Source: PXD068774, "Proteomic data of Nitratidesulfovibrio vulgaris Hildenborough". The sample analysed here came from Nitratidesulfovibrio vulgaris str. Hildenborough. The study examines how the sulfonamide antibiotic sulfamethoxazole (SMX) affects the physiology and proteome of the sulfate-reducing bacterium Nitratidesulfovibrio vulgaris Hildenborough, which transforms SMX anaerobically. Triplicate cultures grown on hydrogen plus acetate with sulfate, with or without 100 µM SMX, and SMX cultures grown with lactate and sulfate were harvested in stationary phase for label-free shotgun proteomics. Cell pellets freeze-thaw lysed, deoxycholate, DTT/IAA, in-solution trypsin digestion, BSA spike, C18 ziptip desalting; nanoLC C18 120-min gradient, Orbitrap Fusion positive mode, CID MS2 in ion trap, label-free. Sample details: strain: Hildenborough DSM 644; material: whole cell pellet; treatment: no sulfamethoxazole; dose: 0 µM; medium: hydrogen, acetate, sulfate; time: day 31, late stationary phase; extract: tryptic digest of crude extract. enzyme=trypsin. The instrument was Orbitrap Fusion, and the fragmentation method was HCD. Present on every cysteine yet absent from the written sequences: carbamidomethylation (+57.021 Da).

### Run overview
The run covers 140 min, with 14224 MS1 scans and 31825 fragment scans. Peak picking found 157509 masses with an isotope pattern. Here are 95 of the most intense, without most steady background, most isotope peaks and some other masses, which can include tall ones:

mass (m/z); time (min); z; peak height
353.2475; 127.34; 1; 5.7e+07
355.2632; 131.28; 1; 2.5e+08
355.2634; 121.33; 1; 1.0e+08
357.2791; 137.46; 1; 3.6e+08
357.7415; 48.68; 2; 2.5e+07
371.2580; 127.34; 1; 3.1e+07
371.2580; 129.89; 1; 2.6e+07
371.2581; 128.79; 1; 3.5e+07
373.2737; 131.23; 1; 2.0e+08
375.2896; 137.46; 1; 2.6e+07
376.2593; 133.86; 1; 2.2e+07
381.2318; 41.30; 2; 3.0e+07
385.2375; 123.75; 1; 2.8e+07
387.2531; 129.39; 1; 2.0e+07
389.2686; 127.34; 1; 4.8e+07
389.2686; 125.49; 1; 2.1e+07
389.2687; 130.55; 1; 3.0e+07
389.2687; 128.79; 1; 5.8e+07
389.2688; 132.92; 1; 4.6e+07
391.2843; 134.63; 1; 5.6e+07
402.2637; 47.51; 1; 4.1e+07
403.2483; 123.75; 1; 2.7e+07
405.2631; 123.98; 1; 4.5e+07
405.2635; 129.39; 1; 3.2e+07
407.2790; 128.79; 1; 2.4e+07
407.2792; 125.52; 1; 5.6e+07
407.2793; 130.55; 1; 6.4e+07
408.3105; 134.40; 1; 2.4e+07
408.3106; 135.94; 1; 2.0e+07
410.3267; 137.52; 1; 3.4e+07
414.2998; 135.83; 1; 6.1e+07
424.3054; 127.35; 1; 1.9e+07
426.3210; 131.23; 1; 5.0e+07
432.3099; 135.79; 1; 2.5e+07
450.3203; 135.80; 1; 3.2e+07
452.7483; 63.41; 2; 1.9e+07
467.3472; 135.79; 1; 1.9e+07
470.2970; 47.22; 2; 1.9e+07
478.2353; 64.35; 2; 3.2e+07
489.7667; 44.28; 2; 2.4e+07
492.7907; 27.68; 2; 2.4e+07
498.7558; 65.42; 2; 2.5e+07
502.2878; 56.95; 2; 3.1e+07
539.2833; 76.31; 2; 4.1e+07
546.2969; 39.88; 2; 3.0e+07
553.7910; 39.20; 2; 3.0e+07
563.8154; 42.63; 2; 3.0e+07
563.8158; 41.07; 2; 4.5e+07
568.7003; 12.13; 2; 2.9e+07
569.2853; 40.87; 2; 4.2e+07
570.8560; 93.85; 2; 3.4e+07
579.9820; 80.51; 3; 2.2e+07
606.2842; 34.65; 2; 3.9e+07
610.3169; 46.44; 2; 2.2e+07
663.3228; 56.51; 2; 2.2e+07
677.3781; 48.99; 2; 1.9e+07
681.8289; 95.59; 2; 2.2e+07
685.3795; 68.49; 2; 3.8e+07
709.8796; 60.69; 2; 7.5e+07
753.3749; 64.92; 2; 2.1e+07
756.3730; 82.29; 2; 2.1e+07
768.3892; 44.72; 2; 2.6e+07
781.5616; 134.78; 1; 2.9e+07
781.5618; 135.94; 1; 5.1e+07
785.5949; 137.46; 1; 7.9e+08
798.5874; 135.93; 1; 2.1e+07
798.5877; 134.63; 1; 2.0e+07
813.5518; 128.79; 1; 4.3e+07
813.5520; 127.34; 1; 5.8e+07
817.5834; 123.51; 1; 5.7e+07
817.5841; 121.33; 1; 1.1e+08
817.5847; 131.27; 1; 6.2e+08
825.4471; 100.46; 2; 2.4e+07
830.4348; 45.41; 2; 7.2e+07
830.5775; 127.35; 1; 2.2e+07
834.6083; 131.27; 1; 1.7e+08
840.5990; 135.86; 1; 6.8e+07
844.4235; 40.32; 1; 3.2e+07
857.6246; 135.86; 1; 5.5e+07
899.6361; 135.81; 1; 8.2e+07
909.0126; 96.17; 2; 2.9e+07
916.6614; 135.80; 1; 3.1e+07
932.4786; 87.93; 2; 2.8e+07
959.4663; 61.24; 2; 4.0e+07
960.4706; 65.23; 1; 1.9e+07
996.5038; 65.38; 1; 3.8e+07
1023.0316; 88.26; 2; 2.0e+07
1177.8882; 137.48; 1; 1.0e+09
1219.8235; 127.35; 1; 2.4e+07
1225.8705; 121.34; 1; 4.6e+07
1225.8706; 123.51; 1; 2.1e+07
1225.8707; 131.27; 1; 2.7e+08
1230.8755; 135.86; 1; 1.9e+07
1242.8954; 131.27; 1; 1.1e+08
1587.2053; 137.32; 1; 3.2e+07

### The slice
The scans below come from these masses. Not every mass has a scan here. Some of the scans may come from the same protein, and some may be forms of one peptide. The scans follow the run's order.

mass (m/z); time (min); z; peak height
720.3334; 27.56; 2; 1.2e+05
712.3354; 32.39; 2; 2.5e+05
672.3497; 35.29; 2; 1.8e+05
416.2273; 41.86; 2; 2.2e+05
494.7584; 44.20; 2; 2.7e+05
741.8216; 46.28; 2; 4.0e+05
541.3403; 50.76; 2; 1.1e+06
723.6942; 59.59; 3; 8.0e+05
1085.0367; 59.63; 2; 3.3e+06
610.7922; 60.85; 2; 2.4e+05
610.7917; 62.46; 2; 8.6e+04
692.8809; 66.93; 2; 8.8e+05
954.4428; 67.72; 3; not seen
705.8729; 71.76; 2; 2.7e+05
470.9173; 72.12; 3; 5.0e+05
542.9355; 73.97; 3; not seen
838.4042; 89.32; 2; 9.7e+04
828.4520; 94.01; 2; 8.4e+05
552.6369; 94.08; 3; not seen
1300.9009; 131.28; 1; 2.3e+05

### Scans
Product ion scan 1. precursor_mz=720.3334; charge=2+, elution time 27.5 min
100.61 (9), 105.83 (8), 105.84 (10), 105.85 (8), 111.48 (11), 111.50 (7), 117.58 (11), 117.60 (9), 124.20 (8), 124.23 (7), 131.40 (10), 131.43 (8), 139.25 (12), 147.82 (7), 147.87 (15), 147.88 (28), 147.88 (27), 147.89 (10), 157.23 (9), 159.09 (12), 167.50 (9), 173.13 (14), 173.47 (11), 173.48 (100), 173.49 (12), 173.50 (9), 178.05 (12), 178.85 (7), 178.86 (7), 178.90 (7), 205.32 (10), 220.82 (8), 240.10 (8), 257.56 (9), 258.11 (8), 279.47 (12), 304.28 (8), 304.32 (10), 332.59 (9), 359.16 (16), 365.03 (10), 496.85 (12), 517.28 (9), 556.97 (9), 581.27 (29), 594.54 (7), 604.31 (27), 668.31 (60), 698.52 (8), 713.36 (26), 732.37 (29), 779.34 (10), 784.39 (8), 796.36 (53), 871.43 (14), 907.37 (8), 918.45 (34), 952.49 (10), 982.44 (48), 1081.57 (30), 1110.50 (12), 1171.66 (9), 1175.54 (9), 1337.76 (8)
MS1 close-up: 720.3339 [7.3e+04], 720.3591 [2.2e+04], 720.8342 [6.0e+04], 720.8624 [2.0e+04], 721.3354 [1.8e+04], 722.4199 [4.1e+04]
Best candidate: VTEQWQSGTM(ox)TR, 90%
Ions assigned: W immonium (159.09), a2 (173.13), internal-TEQ (359.16), y5-CH4SO (517.28), y5 (581.27), y6-CH4SO (604.31), y6 (668.31), y7-CH4SO (732.37), y7-NH3 (779.34), y7 (796.36), y8-CH4SO (918.45), y8 (982.44), y9 (1110.50)

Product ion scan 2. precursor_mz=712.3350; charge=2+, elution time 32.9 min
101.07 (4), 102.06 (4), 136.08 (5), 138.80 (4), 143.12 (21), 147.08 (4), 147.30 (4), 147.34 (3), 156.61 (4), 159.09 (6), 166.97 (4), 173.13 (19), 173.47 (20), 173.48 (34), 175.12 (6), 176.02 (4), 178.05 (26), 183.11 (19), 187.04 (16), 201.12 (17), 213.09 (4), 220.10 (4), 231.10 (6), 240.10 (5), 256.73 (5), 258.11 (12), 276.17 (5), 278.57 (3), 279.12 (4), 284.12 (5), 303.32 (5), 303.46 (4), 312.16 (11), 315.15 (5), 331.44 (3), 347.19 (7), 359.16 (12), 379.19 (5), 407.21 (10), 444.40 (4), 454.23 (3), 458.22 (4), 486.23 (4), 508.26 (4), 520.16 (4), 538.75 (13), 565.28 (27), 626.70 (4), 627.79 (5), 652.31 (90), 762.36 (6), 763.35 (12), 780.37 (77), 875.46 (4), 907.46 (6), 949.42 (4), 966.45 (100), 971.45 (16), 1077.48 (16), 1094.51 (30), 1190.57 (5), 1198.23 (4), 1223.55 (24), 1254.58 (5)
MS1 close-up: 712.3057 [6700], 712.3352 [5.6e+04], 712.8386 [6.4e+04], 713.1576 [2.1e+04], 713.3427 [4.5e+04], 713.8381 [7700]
Against scan 1, this peptide measures about 16.00 Da lighter. Shifted by that mass: scan 1's y5 to 565.28, y6 to 652.31, y7 to 780.37, y8 to 966.45, y9 to 1094.51.
Best candidate: VTEQWQSGTMTR, 99%
Ions assigned: Q immonium (101.07), E immonium (102.06), W immonium (159.09), a2 (173.13), y1 (175.12), b2-H2O (183.11), b2 (201.12), internal-TE-H2O (213.09), internal-TE (231.10), internal-EQ-H2O (240.10), internal-EQ (258.11), y2 (276.17), b3-H2O (312.16), internal-QW (315.15), internal-TEQ (359.16), y3 (407.21), b4 (458.22), y4 (508.26), y9-H2O^2 (538.75), y5 (565.28), y6 (652.31), y7-H2O (762.36), y7-NH3 (763.35), y7 (780.37), y8-NH3 (949.42), y8 (966.45), y9-NH3 (1077.48), y9 (1094.51), y10 (1223.55)

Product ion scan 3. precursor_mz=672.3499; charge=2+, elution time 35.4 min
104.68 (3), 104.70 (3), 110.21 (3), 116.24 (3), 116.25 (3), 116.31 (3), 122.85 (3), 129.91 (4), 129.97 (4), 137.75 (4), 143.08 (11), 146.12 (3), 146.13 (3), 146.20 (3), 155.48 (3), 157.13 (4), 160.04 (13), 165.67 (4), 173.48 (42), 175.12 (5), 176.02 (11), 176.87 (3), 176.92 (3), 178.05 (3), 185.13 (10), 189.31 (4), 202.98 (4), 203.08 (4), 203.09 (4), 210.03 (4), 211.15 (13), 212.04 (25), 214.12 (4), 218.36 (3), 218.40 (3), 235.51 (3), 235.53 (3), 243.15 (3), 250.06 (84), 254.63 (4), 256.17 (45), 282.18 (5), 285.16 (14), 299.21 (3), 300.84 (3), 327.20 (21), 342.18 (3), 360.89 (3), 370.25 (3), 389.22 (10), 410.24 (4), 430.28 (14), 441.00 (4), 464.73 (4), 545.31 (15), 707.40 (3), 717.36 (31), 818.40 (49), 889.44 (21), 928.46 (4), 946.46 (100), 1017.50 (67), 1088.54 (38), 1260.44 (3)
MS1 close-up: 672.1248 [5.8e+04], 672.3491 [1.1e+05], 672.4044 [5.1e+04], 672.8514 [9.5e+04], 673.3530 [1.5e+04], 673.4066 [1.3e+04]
Best candidate: AALAAGATGDDALAR, 99%
Ions assigned: b2 (143.08), internal-AL-CO (157.13), y1 (175.12), internal-AL (185.13), b3 (256.17), a4 (299.21), b4 (327.20), y4 (430.28), y10-H2O^2 (464.73), y5 (545.31), y7 (717.36), y8 (818.40), y9 (889.44), y10-H2O (928.46), y10 (946.46), y11 (1017.50), y12 (1088.54)

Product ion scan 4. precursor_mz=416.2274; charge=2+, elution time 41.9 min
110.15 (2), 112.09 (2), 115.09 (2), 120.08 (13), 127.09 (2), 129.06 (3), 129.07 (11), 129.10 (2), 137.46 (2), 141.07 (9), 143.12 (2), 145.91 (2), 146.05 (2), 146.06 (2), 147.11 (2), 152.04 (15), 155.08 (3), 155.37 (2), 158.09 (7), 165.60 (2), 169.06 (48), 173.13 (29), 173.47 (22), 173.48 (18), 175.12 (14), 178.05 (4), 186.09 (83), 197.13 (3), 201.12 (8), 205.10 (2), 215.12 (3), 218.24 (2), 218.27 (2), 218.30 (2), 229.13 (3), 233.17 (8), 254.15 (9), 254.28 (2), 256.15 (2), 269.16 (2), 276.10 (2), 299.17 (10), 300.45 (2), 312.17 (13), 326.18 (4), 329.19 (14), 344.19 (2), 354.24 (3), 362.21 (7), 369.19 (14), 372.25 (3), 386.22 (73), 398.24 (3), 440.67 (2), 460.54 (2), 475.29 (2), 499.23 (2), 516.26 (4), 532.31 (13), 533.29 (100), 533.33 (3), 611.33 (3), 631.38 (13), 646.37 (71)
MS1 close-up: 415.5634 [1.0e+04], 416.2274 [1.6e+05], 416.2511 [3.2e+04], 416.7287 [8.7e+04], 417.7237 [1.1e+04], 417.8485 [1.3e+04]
Best candidate: GQLFGPGR, 99%
Ions assigned: R-NH3 immonium (112.09), F immonium (120.08), internal-GP-CO (127.09), internal-GP (155.08), a2 (158.09), b2-NH3 (169.06), y1 (175.12), b2 (186.09), internal-FG (205.10), y2-NH3 (215.12), b3 (299.17), y3-NH3 (312.17), y3 (329.19), y4-NH3 (369.19), y4 (386.22), y5-NH3 (516.26), y5 (533.29), y6 (646.37)

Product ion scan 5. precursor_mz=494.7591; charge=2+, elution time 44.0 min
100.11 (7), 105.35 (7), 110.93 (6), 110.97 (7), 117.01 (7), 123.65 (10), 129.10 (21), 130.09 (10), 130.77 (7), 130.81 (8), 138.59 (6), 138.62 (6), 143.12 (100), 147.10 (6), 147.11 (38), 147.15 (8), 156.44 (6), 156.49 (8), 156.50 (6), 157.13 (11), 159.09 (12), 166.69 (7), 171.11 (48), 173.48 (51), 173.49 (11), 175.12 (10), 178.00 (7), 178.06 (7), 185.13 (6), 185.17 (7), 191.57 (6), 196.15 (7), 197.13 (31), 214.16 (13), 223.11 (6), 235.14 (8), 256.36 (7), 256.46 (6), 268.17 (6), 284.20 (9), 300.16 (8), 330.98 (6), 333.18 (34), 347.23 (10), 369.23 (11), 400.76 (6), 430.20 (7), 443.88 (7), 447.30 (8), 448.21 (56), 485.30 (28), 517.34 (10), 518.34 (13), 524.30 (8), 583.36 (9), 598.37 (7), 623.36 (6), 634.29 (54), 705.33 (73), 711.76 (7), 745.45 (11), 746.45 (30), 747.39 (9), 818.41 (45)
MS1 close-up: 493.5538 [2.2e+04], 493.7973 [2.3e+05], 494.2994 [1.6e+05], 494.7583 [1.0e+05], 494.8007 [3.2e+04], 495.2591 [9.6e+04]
Best candidate: AVIAWN(deam)GEK, 99%
Ions assigned: y1-H2O (129.10), y1-NH3 (130.09), a2 (143.12), y1 (147.11), internal-IA-CO (157.13), W immonium (159.09), b2 (171.11), internal-IA (185.13), b3 (284.20), y3 (333.18), y4-H2O (430.20), y4 (448.21), y5 (634.29), y6 (705.33), y7 (818.41)

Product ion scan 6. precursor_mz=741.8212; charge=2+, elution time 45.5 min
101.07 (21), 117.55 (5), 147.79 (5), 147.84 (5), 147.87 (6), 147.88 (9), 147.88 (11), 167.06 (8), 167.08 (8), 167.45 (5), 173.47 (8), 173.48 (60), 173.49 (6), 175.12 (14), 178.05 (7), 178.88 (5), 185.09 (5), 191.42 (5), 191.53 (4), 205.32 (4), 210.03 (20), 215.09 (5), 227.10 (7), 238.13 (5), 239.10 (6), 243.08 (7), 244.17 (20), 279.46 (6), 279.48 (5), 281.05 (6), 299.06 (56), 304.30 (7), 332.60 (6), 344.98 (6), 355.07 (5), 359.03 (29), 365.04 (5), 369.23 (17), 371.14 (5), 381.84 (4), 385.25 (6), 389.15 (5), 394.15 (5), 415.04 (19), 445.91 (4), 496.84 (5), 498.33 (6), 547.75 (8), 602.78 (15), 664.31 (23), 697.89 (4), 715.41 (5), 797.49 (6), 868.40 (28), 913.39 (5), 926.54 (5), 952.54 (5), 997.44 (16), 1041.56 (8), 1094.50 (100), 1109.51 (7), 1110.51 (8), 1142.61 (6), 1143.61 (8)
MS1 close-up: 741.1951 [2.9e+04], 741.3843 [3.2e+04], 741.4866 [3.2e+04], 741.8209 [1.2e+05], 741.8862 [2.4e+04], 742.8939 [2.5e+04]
Best candidate: EMQPEGFCEISR, 90%
Ions assigned: Q immonium (101.07), y1 (175.12), b2-H2O (243.08), b3-H2O (371.14), b3 (389.15), y9^2 (547.75), y10-H2O^2 (602.78), y5 (664.31), y7 (868.40), y8 (997.44), y9 (1094.50)

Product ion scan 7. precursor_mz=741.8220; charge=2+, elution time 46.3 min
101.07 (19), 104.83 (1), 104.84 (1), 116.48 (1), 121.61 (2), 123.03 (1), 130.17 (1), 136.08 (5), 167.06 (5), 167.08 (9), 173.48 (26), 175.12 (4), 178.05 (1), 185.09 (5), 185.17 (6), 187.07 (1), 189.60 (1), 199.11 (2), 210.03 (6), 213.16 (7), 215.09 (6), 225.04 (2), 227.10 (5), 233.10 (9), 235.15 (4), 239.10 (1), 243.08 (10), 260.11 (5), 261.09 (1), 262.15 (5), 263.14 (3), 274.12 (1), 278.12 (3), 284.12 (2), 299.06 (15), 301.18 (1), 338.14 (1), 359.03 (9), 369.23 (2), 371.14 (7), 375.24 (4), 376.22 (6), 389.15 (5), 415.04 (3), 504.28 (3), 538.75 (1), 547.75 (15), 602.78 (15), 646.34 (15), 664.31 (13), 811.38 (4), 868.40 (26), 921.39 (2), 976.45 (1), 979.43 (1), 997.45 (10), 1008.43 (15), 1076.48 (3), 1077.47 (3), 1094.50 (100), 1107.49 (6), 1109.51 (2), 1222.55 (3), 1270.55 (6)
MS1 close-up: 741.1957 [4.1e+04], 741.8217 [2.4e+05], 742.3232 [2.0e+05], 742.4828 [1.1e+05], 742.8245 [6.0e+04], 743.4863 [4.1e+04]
The same precursor as scan 6. The peaks in common include scan 6's b3, y1, y5, y7, y8, y9 and y9^2.
Best candidate: EMQPEGFCEISR, 99%
Ions assigned: Q immonium (101.07), y1 (175.12), internal-EG (187.07), internal-PE-CO (199.11), internal-PE (227.10), a2 (233.10), b2-H2O (243.08), internal-MQ (260.11), b2 (261.09), y2 (262.15), internal-PEG (284.12), b3-H2O (371.14), y3 (375.24), b3 (389.15), y4 (504.28), y9-H2O^2 (538.75), y9^2 (547.75), y10-H2O^2 (602.78), y5 (664.31), y6 (811.38), y7 (868.40), y8-H2O (979.43), y8 (997.45), y9-H2O (1076.48), y9-NH3 (1077.47), y9 (1094.50), y10 (1222.55)

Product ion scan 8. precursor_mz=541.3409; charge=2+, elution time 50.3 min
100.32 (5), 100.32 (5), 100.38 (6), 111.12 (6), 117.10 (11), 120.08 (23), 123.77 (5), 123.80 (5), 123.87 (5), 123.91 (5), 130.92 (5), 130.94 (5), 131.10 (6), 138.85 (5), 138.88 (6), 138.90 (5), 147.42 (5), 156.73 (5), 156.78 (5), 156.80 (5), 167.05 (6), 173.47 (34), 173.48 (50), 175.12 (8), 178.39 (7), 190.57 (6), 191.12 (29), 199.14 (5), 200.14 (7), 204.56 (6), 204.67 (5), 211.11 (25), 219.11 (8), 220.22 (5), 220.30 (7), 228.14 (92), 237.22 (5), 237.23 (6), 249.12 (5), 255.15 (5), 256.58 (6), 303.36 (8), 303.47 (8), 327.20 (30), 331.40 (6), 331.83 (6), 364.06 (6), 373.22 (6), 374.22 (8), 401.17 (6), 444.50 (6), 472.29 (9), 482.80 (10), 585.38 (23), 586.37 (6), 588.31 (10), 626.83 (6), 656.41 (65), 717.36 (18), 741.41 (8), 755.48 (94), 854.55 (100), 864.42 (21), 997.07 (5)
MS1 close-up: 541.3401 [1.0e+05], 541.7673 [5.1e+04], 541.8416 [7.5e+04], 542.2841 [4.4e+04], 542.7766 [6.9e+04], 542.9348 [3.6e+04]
Best candidate: VQVVAIVTPR, 99%
Ions assigned: y1 (175.12), internal-VV (199.14), a2 (200.14), b2-NH3 (211.11), b2 (228.14), y2-NH3 (255.15), b3 (327.20), y3 (373.22), y4 (472.29), y9-H2O^2 (482.80), y5 (585.38), y6 (656.41), y7 (755.48), y8 (854.55)

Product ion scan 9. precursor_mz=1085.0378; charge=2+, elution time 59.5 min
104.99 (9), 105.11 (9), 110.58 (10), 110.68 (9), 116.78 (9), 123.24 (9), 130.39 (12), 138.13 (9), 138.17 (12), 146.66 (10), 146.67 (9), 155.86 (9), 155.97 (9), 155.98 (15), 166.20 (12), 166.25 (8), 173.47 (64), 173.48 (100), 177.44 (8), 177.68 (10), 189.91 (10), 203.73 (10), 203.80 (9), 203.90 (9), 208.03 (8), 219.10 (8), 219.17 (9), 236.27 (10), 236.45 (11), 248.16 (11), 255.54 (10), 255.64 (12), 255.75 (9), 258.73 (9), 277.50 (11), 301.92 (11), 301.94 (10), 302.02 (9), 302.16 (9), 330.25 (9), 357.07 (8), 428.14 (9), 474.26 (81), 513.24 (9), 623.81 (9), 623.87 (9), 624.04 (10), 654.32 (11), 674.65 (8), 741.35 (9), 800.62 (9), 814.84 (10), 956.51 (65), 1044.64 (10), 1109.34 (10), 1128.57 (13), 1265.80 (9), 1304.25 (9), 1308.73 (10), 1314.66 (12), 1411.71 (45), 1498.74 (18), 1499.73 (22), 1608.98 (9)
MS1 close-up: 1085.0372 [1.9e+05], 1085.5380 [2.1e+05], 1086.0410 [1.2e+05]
Best candidate: GDSANLLSPSVGDPNTGIPETK, 90%
Ions assigned: y2 (248.16), b5-NH3 (428.14), y4 (474.26), b7-NH3 (654.32), y9 (956.51), y11 (1128.57), y13 (1314.66), y14 (1411.71), y15 (1498.74)

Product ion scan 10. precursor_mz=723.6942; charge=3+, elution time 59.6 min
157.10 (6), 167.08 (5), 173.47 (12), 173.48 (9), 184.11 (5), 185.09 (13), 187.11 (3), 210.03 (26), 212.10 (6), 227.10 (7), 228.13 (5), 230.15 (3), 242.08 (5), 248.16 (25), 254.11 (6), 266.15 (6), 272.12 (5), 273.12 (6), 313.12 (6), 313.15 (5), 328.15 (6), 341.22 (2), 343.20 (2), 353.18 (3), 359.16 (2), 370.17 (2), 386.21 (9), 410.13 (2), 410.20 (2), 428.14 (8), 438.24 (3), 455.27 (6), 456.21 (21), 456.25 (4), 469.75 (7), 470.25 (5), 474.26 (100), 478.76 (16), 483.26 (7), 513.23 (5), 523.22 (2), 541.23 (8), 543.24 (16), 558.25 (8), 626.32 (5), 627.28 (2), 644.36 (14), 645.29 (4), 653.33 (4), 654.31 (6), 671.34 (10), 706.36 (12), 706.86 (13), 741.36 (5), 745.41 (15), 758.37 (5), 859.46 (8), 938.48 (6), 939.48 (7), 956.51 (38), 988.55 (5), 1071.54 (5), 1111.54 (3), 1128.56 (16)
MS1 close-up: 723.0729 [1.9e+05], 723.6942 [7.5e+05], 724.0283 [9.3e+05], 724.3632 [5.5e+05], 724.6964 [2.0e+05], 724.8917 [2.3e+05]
Same neutral mass as scan 9, in a different charge state and at about the same time. Recurring here: that scan's y2, y4, y9 and y11.
Best candidate: GDSANLLSPSVGDPNTGIPETK, 99%
Ions assigned: internal-VG (157.10), internal-SP-H2O (167.08), internal-PN-CO (184.11), internal-SP (185.09), internal-SV (187.11), internal-PN (212.10), internal-PE (227.10), internal-NL (228.13), y2-H2O (230.15), b3-H2O (242.08), y2 (248.16), internal-SPS-H2O (254.11), internal-SPS (272.12), internal-SAN (273.12), b4-H2O (313.12), internal-PNT (313.15), internal-PET (328.15), internal-NLL (341.22), internal-SVGD (359.16), internal-PNTG (370.17), internal-SANL (386.21), b5-NH3 (428.14), internal-PSVGD (456.21), y4-H2O (456.25), y9-H2O^2 (469.75), y9-NH3^2 (470.25), y4 (474.26), y9^2 (478.76), internal-PNTGI (483.26), b6-NH3 (541.23), b6 (558.25), y6 (644.36), b7-H2O (653.33), b7-NH3 (654.31), b7 (671.34), y14^2 (706.36), y14^2 13C (706.86), y7 (745.41), b8 (758.37), y8 (859.46), y9-NH3 (939.48), y9 (956.51), y10 (1071.54), y11-NH3 (1111.54), y11 (1128.56)

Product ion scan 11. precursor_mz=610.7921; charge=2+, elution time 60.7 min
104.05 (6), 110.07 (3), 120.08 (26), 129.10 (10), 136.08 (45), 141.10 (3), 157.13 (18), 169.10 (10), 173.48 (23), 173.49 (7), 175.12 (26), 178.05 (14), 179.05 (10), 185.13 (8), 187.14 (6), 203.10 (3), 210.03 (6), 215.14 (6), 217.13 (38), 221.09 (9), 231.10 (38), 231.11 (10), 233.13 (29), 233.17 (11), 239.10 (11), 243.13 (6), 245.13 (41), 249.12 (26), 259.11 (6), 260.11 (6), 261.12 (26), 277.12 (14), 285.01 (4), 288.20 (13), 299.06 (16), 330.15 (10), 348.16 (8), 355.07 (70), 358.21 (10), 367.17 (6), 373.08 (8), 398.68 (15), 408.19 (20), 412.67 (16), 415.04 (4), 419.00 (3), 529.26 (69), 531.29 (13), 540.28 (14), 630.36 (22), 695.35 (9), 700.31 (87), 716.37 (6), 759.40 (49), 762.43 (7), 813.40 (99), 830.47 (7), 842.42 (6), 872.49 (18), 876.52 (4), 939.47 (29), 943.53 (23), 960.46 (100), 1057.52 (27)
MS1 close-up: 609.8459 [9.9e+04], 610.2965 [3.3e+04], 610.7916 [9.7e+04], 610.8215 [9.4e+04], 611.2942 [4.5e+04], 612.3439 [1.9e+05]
Best candidate: YPFICTTYR, 99%
Ions assigned: F immonium (120.08), Y immonium (136.08), y1 (175.12), internal-TT (203.10), internal-PF-CO (217.13), a2 (233.13), internal-PF (245.13), b2 (261.12), internal-PFI (358.21), b3 (408.19), y8^2 (529.26), y4 (540.28), y5 (700.31), y6 (813.40), y7 (960.46), y8 (1057.52)
Another precursor seems to contribute: EFAIEVNEIR/2 at m/z 610.32, with b2 (277.12), y2 (288.20), b3 (348.16), y4 (531.29), y5 (630.36), y6 (759.40), y7 (872.49), y8 (943.53)

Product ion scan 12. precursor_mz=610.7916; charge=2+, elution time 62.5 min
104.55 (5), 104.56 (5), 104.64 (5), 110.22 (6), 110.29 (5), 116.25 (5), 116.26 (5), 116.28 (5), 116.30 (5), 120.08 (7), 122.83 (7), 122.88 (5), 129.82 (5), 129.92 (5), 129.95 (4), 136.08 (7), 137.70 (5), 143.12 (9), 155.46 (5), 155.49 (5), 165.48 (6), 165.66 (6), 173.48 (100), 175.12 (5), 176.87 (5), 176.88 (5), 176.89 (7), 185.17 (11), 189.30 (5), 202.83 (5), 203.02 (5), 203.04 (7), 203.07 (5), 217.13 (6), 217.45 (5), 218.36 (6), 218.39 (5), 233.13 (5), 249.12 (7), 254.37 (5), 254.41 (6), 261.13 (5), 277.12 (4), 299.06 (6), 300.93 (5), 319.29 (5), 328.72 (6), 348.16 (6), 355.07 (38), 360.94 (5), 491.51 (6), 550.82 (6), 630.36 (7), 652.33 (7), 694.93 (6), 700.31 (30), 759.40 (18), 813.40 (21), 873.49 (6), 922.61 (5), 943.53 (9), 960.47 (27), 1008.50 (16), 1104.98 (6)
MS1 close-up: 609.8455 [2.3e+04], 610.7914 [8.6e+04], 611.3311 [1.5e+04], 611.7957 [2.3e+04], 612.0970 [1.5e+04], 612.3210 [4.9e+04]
Same precursor as scan 11, but 2 min later. Recurring here: that scan's b2, y1, y5, y6 and y7.
Best candidate: YPFICTTYR, 99%
Ions assigned: F immonium (120.08), Y immonium (136.08), y1 (175.12), a2 (233.13), b2 (261.13), y5 (700.31), y6 (813.40), y7 (960.47)
Another precursor seems to contribute: EFAIEVNEIR/2 at m/z 610.32, with b2 (277.12), b3 (348.16), y5 (630.36), y6 (759.40), y8 (943.53)

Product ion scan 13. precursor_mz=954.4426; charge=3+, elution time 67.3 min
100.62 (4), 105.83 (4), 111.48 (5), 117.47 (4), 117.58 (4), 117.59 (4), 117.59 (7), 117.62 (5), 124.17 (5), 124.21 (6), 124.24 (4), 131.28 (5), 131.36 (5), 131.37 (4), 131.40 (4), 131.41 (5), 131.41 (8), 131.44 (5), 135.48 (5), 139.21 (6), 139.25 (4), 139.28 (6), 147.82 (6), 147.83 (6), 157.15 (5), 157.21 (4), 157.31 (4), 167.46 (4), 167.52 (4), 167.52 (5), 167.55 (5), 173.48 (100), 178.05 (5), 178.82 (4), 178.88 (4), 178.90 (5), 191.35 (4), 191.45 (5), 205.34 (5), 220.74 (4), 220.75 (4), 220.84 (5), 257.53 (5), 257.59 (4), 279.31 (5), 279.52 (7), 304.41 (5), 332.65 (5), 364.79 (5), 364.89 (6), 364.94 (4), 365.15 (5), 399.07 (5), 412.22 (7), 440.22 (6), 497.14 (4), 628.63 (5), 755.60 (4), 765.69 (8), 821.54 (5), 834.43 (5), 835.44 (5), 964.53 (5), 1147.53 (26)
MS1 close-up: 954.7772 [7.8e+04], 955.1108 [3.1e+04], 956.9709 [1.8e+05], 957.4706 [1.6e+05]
Best candidate: GAPDVQPPQSDTTTPDDAPHPTFWQR, 60%
Ions assigned: a5 (412.22), b5 (440.22), y6 (834.43), y20^2 (1147.53)

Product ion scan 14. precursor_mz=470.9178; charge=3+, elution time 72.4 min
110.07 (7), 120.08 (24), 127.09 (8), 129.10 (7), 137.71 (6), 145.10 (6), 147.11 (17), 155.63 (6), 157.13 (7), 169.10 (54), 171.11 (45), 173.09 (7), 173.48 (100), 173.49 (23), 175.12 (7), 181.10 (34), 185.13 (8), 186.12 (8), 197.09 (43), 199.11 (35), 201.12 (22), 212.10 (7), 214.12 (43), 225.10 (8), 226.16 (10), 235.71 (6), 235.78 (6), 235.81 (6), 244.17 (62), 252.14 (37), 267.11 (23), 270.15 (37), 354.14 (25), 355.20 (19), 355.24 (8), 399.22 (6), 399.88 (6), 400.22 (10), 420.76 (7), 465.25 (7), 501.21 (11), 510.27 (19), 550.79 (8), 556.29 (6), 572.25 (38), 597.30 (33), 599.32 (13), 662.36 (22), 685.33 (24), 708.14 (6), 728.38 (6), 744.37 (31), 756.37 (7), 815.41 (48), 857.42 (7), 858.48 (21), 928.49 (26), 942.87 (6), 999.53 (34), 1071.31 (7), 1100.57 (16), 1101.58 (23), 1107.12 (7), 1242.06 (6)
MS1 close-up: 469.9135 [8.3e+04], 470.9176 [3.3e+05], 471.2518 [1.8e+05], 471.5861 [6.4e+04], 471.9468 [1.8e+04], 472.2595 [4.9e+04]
Best candidate: VNPTALAFSHEPK, 99%
Ions assigned: H immonium (110.07), F immonium (120.08), y1-H2O (129.10), y1 (147.11), a2 (186.12), b2-NH3 (197.09), b2 (214.12), y2-H2O (226.16), y2 (244.17), internal-PTA-H2O (252.14), internal-PTA (270.15), internal-SHE (354.14), y3-H2O (355.20), y11^3 (399.88), b5-H2O (465.25), internal-FSHE (501.21), y4 (510.27), y10^2 (550.79), y5 (597.30), y11^2 (599.32), y6 (744.37), y7 (815.41), y8 (928.49), y9 (999.53), y10 (1100.57)

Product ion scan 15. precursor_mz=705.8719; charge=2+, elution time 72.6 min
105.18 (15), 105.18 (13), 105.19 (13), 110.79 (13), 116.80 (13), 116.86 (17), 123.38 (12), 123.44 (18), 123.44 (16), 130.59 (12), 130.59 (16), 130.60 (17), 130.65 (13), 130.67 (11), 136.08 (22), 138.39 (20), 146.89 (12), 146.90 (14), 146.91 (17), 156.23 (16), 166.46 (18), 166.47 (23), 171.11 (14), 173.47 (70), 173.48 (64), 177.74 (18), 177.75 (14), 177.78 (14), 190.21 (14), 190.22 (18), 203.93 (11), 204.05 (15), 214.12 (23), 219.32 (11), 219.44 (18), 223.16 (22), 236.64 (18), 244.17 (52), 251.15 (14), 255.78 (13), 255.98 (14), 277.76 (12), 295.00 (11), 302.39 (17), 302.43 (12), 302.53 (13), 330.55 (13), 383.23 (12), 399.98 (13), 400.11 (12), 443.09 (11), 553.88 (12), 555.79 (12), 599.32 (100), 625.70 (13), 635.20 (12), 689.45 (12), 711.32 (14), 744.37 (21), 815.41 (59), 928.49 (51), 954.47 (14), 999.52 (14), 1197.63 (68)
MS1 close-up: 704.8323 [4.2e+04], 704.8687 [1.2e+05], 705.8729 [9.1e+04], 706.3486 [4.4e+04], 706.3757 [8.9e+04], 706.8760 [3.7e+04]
The same neutral mass as scan 14, in a different charge state and at about the same time. Shared peaks include scan 14's b2, y2, y6, y7, y8, y9 and y11^2.
Best candidate: VNPTALAFSHEPK, 99%
Ions assigned: b2 (214.12), y2 (244.17), internal-PTAL (383.23), y11^2 (599.32), y6 (744.37), y7 (815.41), y8 (928.49), y9 (999.52), y11 (1197.63)

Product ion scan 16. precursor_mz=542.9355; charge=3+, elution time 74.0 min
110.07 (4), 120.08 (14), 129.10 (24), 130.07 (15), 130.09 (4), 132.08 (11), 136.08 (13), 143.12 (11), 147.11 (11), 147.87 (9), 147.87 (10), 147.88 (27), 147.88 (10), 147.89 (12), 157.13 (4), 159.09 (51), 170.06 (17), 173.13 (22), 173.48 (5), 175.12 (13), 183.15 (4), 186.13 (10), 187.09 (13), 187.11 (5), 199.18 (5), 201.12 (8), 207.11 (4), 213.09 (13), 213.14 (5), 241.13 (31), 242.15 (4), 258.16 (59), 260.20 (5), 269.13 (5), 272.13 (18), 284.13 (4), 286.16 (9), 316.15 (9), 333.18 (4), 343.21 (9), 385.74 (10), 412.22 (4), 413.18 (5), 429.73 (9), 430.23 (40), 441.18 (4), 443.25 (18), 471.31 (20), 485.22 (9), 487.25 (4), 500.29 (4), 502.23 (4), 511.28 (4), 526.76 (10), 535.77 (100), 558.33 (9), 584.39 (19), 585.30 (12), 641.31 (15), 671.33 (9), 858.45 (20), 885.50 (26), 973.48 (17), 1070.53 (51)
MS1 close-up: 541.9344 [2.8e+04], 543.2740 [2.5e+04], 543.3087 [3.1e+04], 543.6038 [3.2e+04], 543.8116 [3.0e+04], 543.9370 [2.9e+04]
Best candidate: WVGDVPDGGWKPGEK, 99%
Ions assigned: y1-H2O (129.10), y1-NH3 (130.09), y1 (147.11), W immonium (159.09), internal-PD (213.09), a2 (258.16), internal-VGD (272.13), internal-PGE (284.13), b2 (286.16), y3-NH3 (316.15), y3 (333.18), y4-H2O (412.22), y8^2 (429.73), y4 (430.23), y9^2 (487.25), y10-H2O^2 (526.76), y10^2 (535.77), y5 (558.33), y11^2 (585.30), internal-PDGGWK (641.31), y13^2 (671.33), y8 (858.45), y9 (973.48), y10 (1070.53)
Another precursor seems to contribute: SLDWIKPAR/2 at m/z 543.31, with y1 (175.12), b2 (201.12), y3 (343.21), y4 (471.31), b4 (502.23), y5 (584.39), y7 (885.50)

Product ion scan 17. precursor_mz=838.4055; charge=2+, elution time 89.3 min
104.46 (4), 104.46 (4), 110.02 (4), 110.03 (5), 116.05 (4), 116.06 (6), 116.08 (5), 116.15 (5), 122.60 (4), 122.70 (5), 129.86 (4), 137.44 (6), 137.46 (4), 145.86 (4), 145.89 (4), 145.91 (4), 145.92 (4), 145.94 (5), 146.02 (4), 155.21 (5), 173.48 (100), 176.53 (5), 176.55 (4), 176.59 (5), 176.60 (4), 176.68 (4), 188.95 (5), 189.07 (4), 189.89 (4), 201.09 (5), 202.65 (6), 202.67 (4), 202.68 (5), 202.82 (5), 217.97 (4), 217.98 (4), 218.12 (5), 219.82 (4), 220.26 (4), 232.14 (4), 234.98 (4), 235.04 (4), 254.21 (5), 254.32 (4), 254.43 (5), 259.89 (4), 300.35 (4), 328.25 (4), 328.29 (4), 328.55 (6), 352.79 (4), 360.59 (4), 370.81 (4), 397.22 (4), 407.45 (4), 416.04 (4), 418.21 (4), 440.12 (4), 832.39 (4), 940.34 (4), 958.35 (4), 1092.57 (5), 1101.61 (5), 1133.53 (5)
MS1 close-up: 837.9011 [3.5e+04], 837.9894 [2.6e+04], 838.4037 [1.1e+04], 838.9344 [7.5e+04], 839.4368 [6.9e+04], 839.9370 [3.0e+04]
Best candidate: EALDLTEAWLDADGR picked at isotope +1, 35%
Ions assigned: b2 (201.09), y2 (232.14), y4 (418.21), y7 (832.39), y10 (1133.53)

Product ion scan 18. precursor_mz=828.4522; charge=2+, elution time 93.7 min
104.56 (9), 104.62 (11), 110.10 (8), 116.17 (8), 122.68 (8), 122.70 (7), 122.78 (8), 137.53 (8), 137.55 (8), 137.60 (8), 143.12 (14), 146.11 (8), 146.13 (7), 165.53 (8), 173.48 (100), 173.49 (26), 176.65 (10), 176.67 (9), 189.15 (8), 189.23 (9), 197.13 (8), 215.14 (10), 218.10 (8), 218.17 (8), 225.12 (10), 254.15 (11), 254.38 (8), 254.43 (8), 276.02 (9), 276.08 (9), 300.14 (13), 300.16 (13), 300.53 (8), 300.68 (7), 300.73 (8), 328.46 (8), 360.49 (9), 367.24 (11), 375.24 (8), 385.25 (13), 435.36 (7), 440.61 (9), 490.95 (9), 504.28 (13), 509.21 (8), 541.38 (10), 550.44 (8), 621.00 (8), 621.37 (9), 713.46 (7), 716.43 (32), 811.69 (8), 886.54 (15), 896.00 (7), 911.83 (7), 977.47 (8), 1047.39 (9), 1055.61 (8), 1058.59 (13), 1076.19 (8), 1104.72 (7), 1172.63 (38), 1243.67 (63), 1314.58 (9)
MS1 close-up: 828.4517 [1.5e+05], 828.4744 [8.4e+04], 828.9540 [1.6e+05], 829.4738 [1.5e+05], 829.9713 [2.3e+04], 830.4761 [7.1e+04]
Best candidate: ELGIANGDAVVLESLR, 99%
Ions assigned: a2 (215.14), b2-H2O (225.12), b3 (300.16), y3 (375.24), y4 (504.28), y6 (716.43), y8 (886.54), y10 (1058.59), y11 (1172.63), y12 (1243.67)

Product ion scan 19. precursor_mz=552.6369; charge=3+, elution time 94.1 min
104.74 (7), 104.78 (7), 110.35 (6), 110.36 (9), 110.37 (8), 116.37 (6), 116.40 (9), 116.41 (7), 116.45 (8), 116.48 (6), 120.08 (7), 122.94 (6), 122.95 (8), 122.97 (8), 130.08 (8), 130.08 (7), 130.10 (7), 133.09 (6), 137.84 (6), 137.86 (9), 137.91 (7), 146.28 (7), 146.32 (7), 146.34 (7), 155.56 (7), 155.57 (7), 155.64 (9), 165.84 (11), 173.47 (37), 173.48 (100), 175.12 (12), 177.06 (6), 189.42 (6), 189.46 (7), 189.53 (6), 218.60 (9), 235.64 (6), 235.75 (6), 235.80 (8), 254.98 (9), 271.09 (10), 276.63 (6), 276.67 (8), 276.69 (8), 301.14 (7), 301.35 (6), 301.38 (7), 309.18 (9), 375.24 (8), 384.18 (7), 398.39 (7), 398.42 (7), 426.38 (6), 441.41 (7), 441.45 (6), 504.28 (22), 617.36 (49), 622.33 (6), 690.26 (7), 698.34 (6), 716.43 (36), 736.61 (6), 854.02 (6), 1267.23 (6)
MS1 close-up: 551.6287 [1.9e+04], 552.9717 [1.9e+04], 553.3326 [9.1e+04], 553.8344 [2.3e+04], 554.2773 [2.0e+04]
Same neutral mass as scan 18, at another charge and at about the same time. Recurring here: that scan's y3, y4 and y6.
Best candidate: ELGIANGDAVVLESLR, 90%
Ions assigned: y1 (175.12), y5^2 (309.18), y3 (375.24), y4 (504.28), y5 (617.36), y12^2 (622.33), y6 (716.43)

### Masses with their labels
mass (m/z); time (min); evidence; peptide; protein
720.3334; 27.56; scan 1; VTEQWQSGTM(ox)TR; fdnG-2
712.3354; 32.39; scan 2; VTEQWQSGTMTR; fdnG-2
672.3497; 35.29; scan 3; AALAAGATGDDALAR; Conserved domain protein (Q72WL9)
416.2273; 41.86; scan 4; GQLFGPGR; fdnG-2
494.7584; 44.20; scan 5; AVIAWN(deam)GEK; fdnG-2
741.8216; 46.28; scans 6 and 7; EMQPEGFCEISR; fdnG-2
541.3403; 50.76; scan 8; VQVVAIVTPR; fdnG-2
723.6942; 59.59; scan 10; GDSANLLSPSVGDPNTGIPETK; fdnG-2
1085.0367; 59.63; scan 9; GDSANLLSPSVGDPNTGIPETK; fdnG-2
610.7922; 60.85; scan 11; YPFICTTYR; fdnG-2
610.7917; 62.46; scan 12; YPFICTTYR; fdnG-2
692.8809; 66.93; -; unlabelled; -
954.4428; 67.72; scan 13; GAPDVQPPQSDTTTPDDAPHPTFWQR (uncertain); Conserved domain protein (Q72WL9), if the peptide is right
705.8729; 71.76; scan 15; VNPTALAFSHEPK; fdnG-2
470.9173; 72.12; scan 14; VNPTALAFSHEPK; fdnG-2
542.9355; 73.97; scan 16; WVGDVPDGGWKPGEK; fdnG-2
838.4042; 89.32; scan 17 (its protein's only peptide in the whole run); EALDLTEAWLDADGR picked at isotope +1 (only a guess); Ser/Thr protein phosphatase family (Q72EU0), if the peptide is right (rests on one peptide)
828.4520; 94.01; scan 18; ELGIANGDAVVLESLR; fdnG-2
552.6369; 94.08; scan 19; ELGIANGDAVVLESLR; fdnG-2
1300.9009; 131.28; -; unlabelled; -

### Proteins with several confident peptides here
- Scans 1, 2, 4, 5, 6, 7, 8, 9, 10, 11, 12, 14, 15, 16, 18 and 19: 10 peptides of Formate dehydrogenase, alpha subunit, selenocysteine-containing (fdnG-2, Q728X0). These scans cover residues 788-811, 822-829, 855-867, 874-894, 901-912, 917-932, 935-944 and 973-994 of its 1003 residues.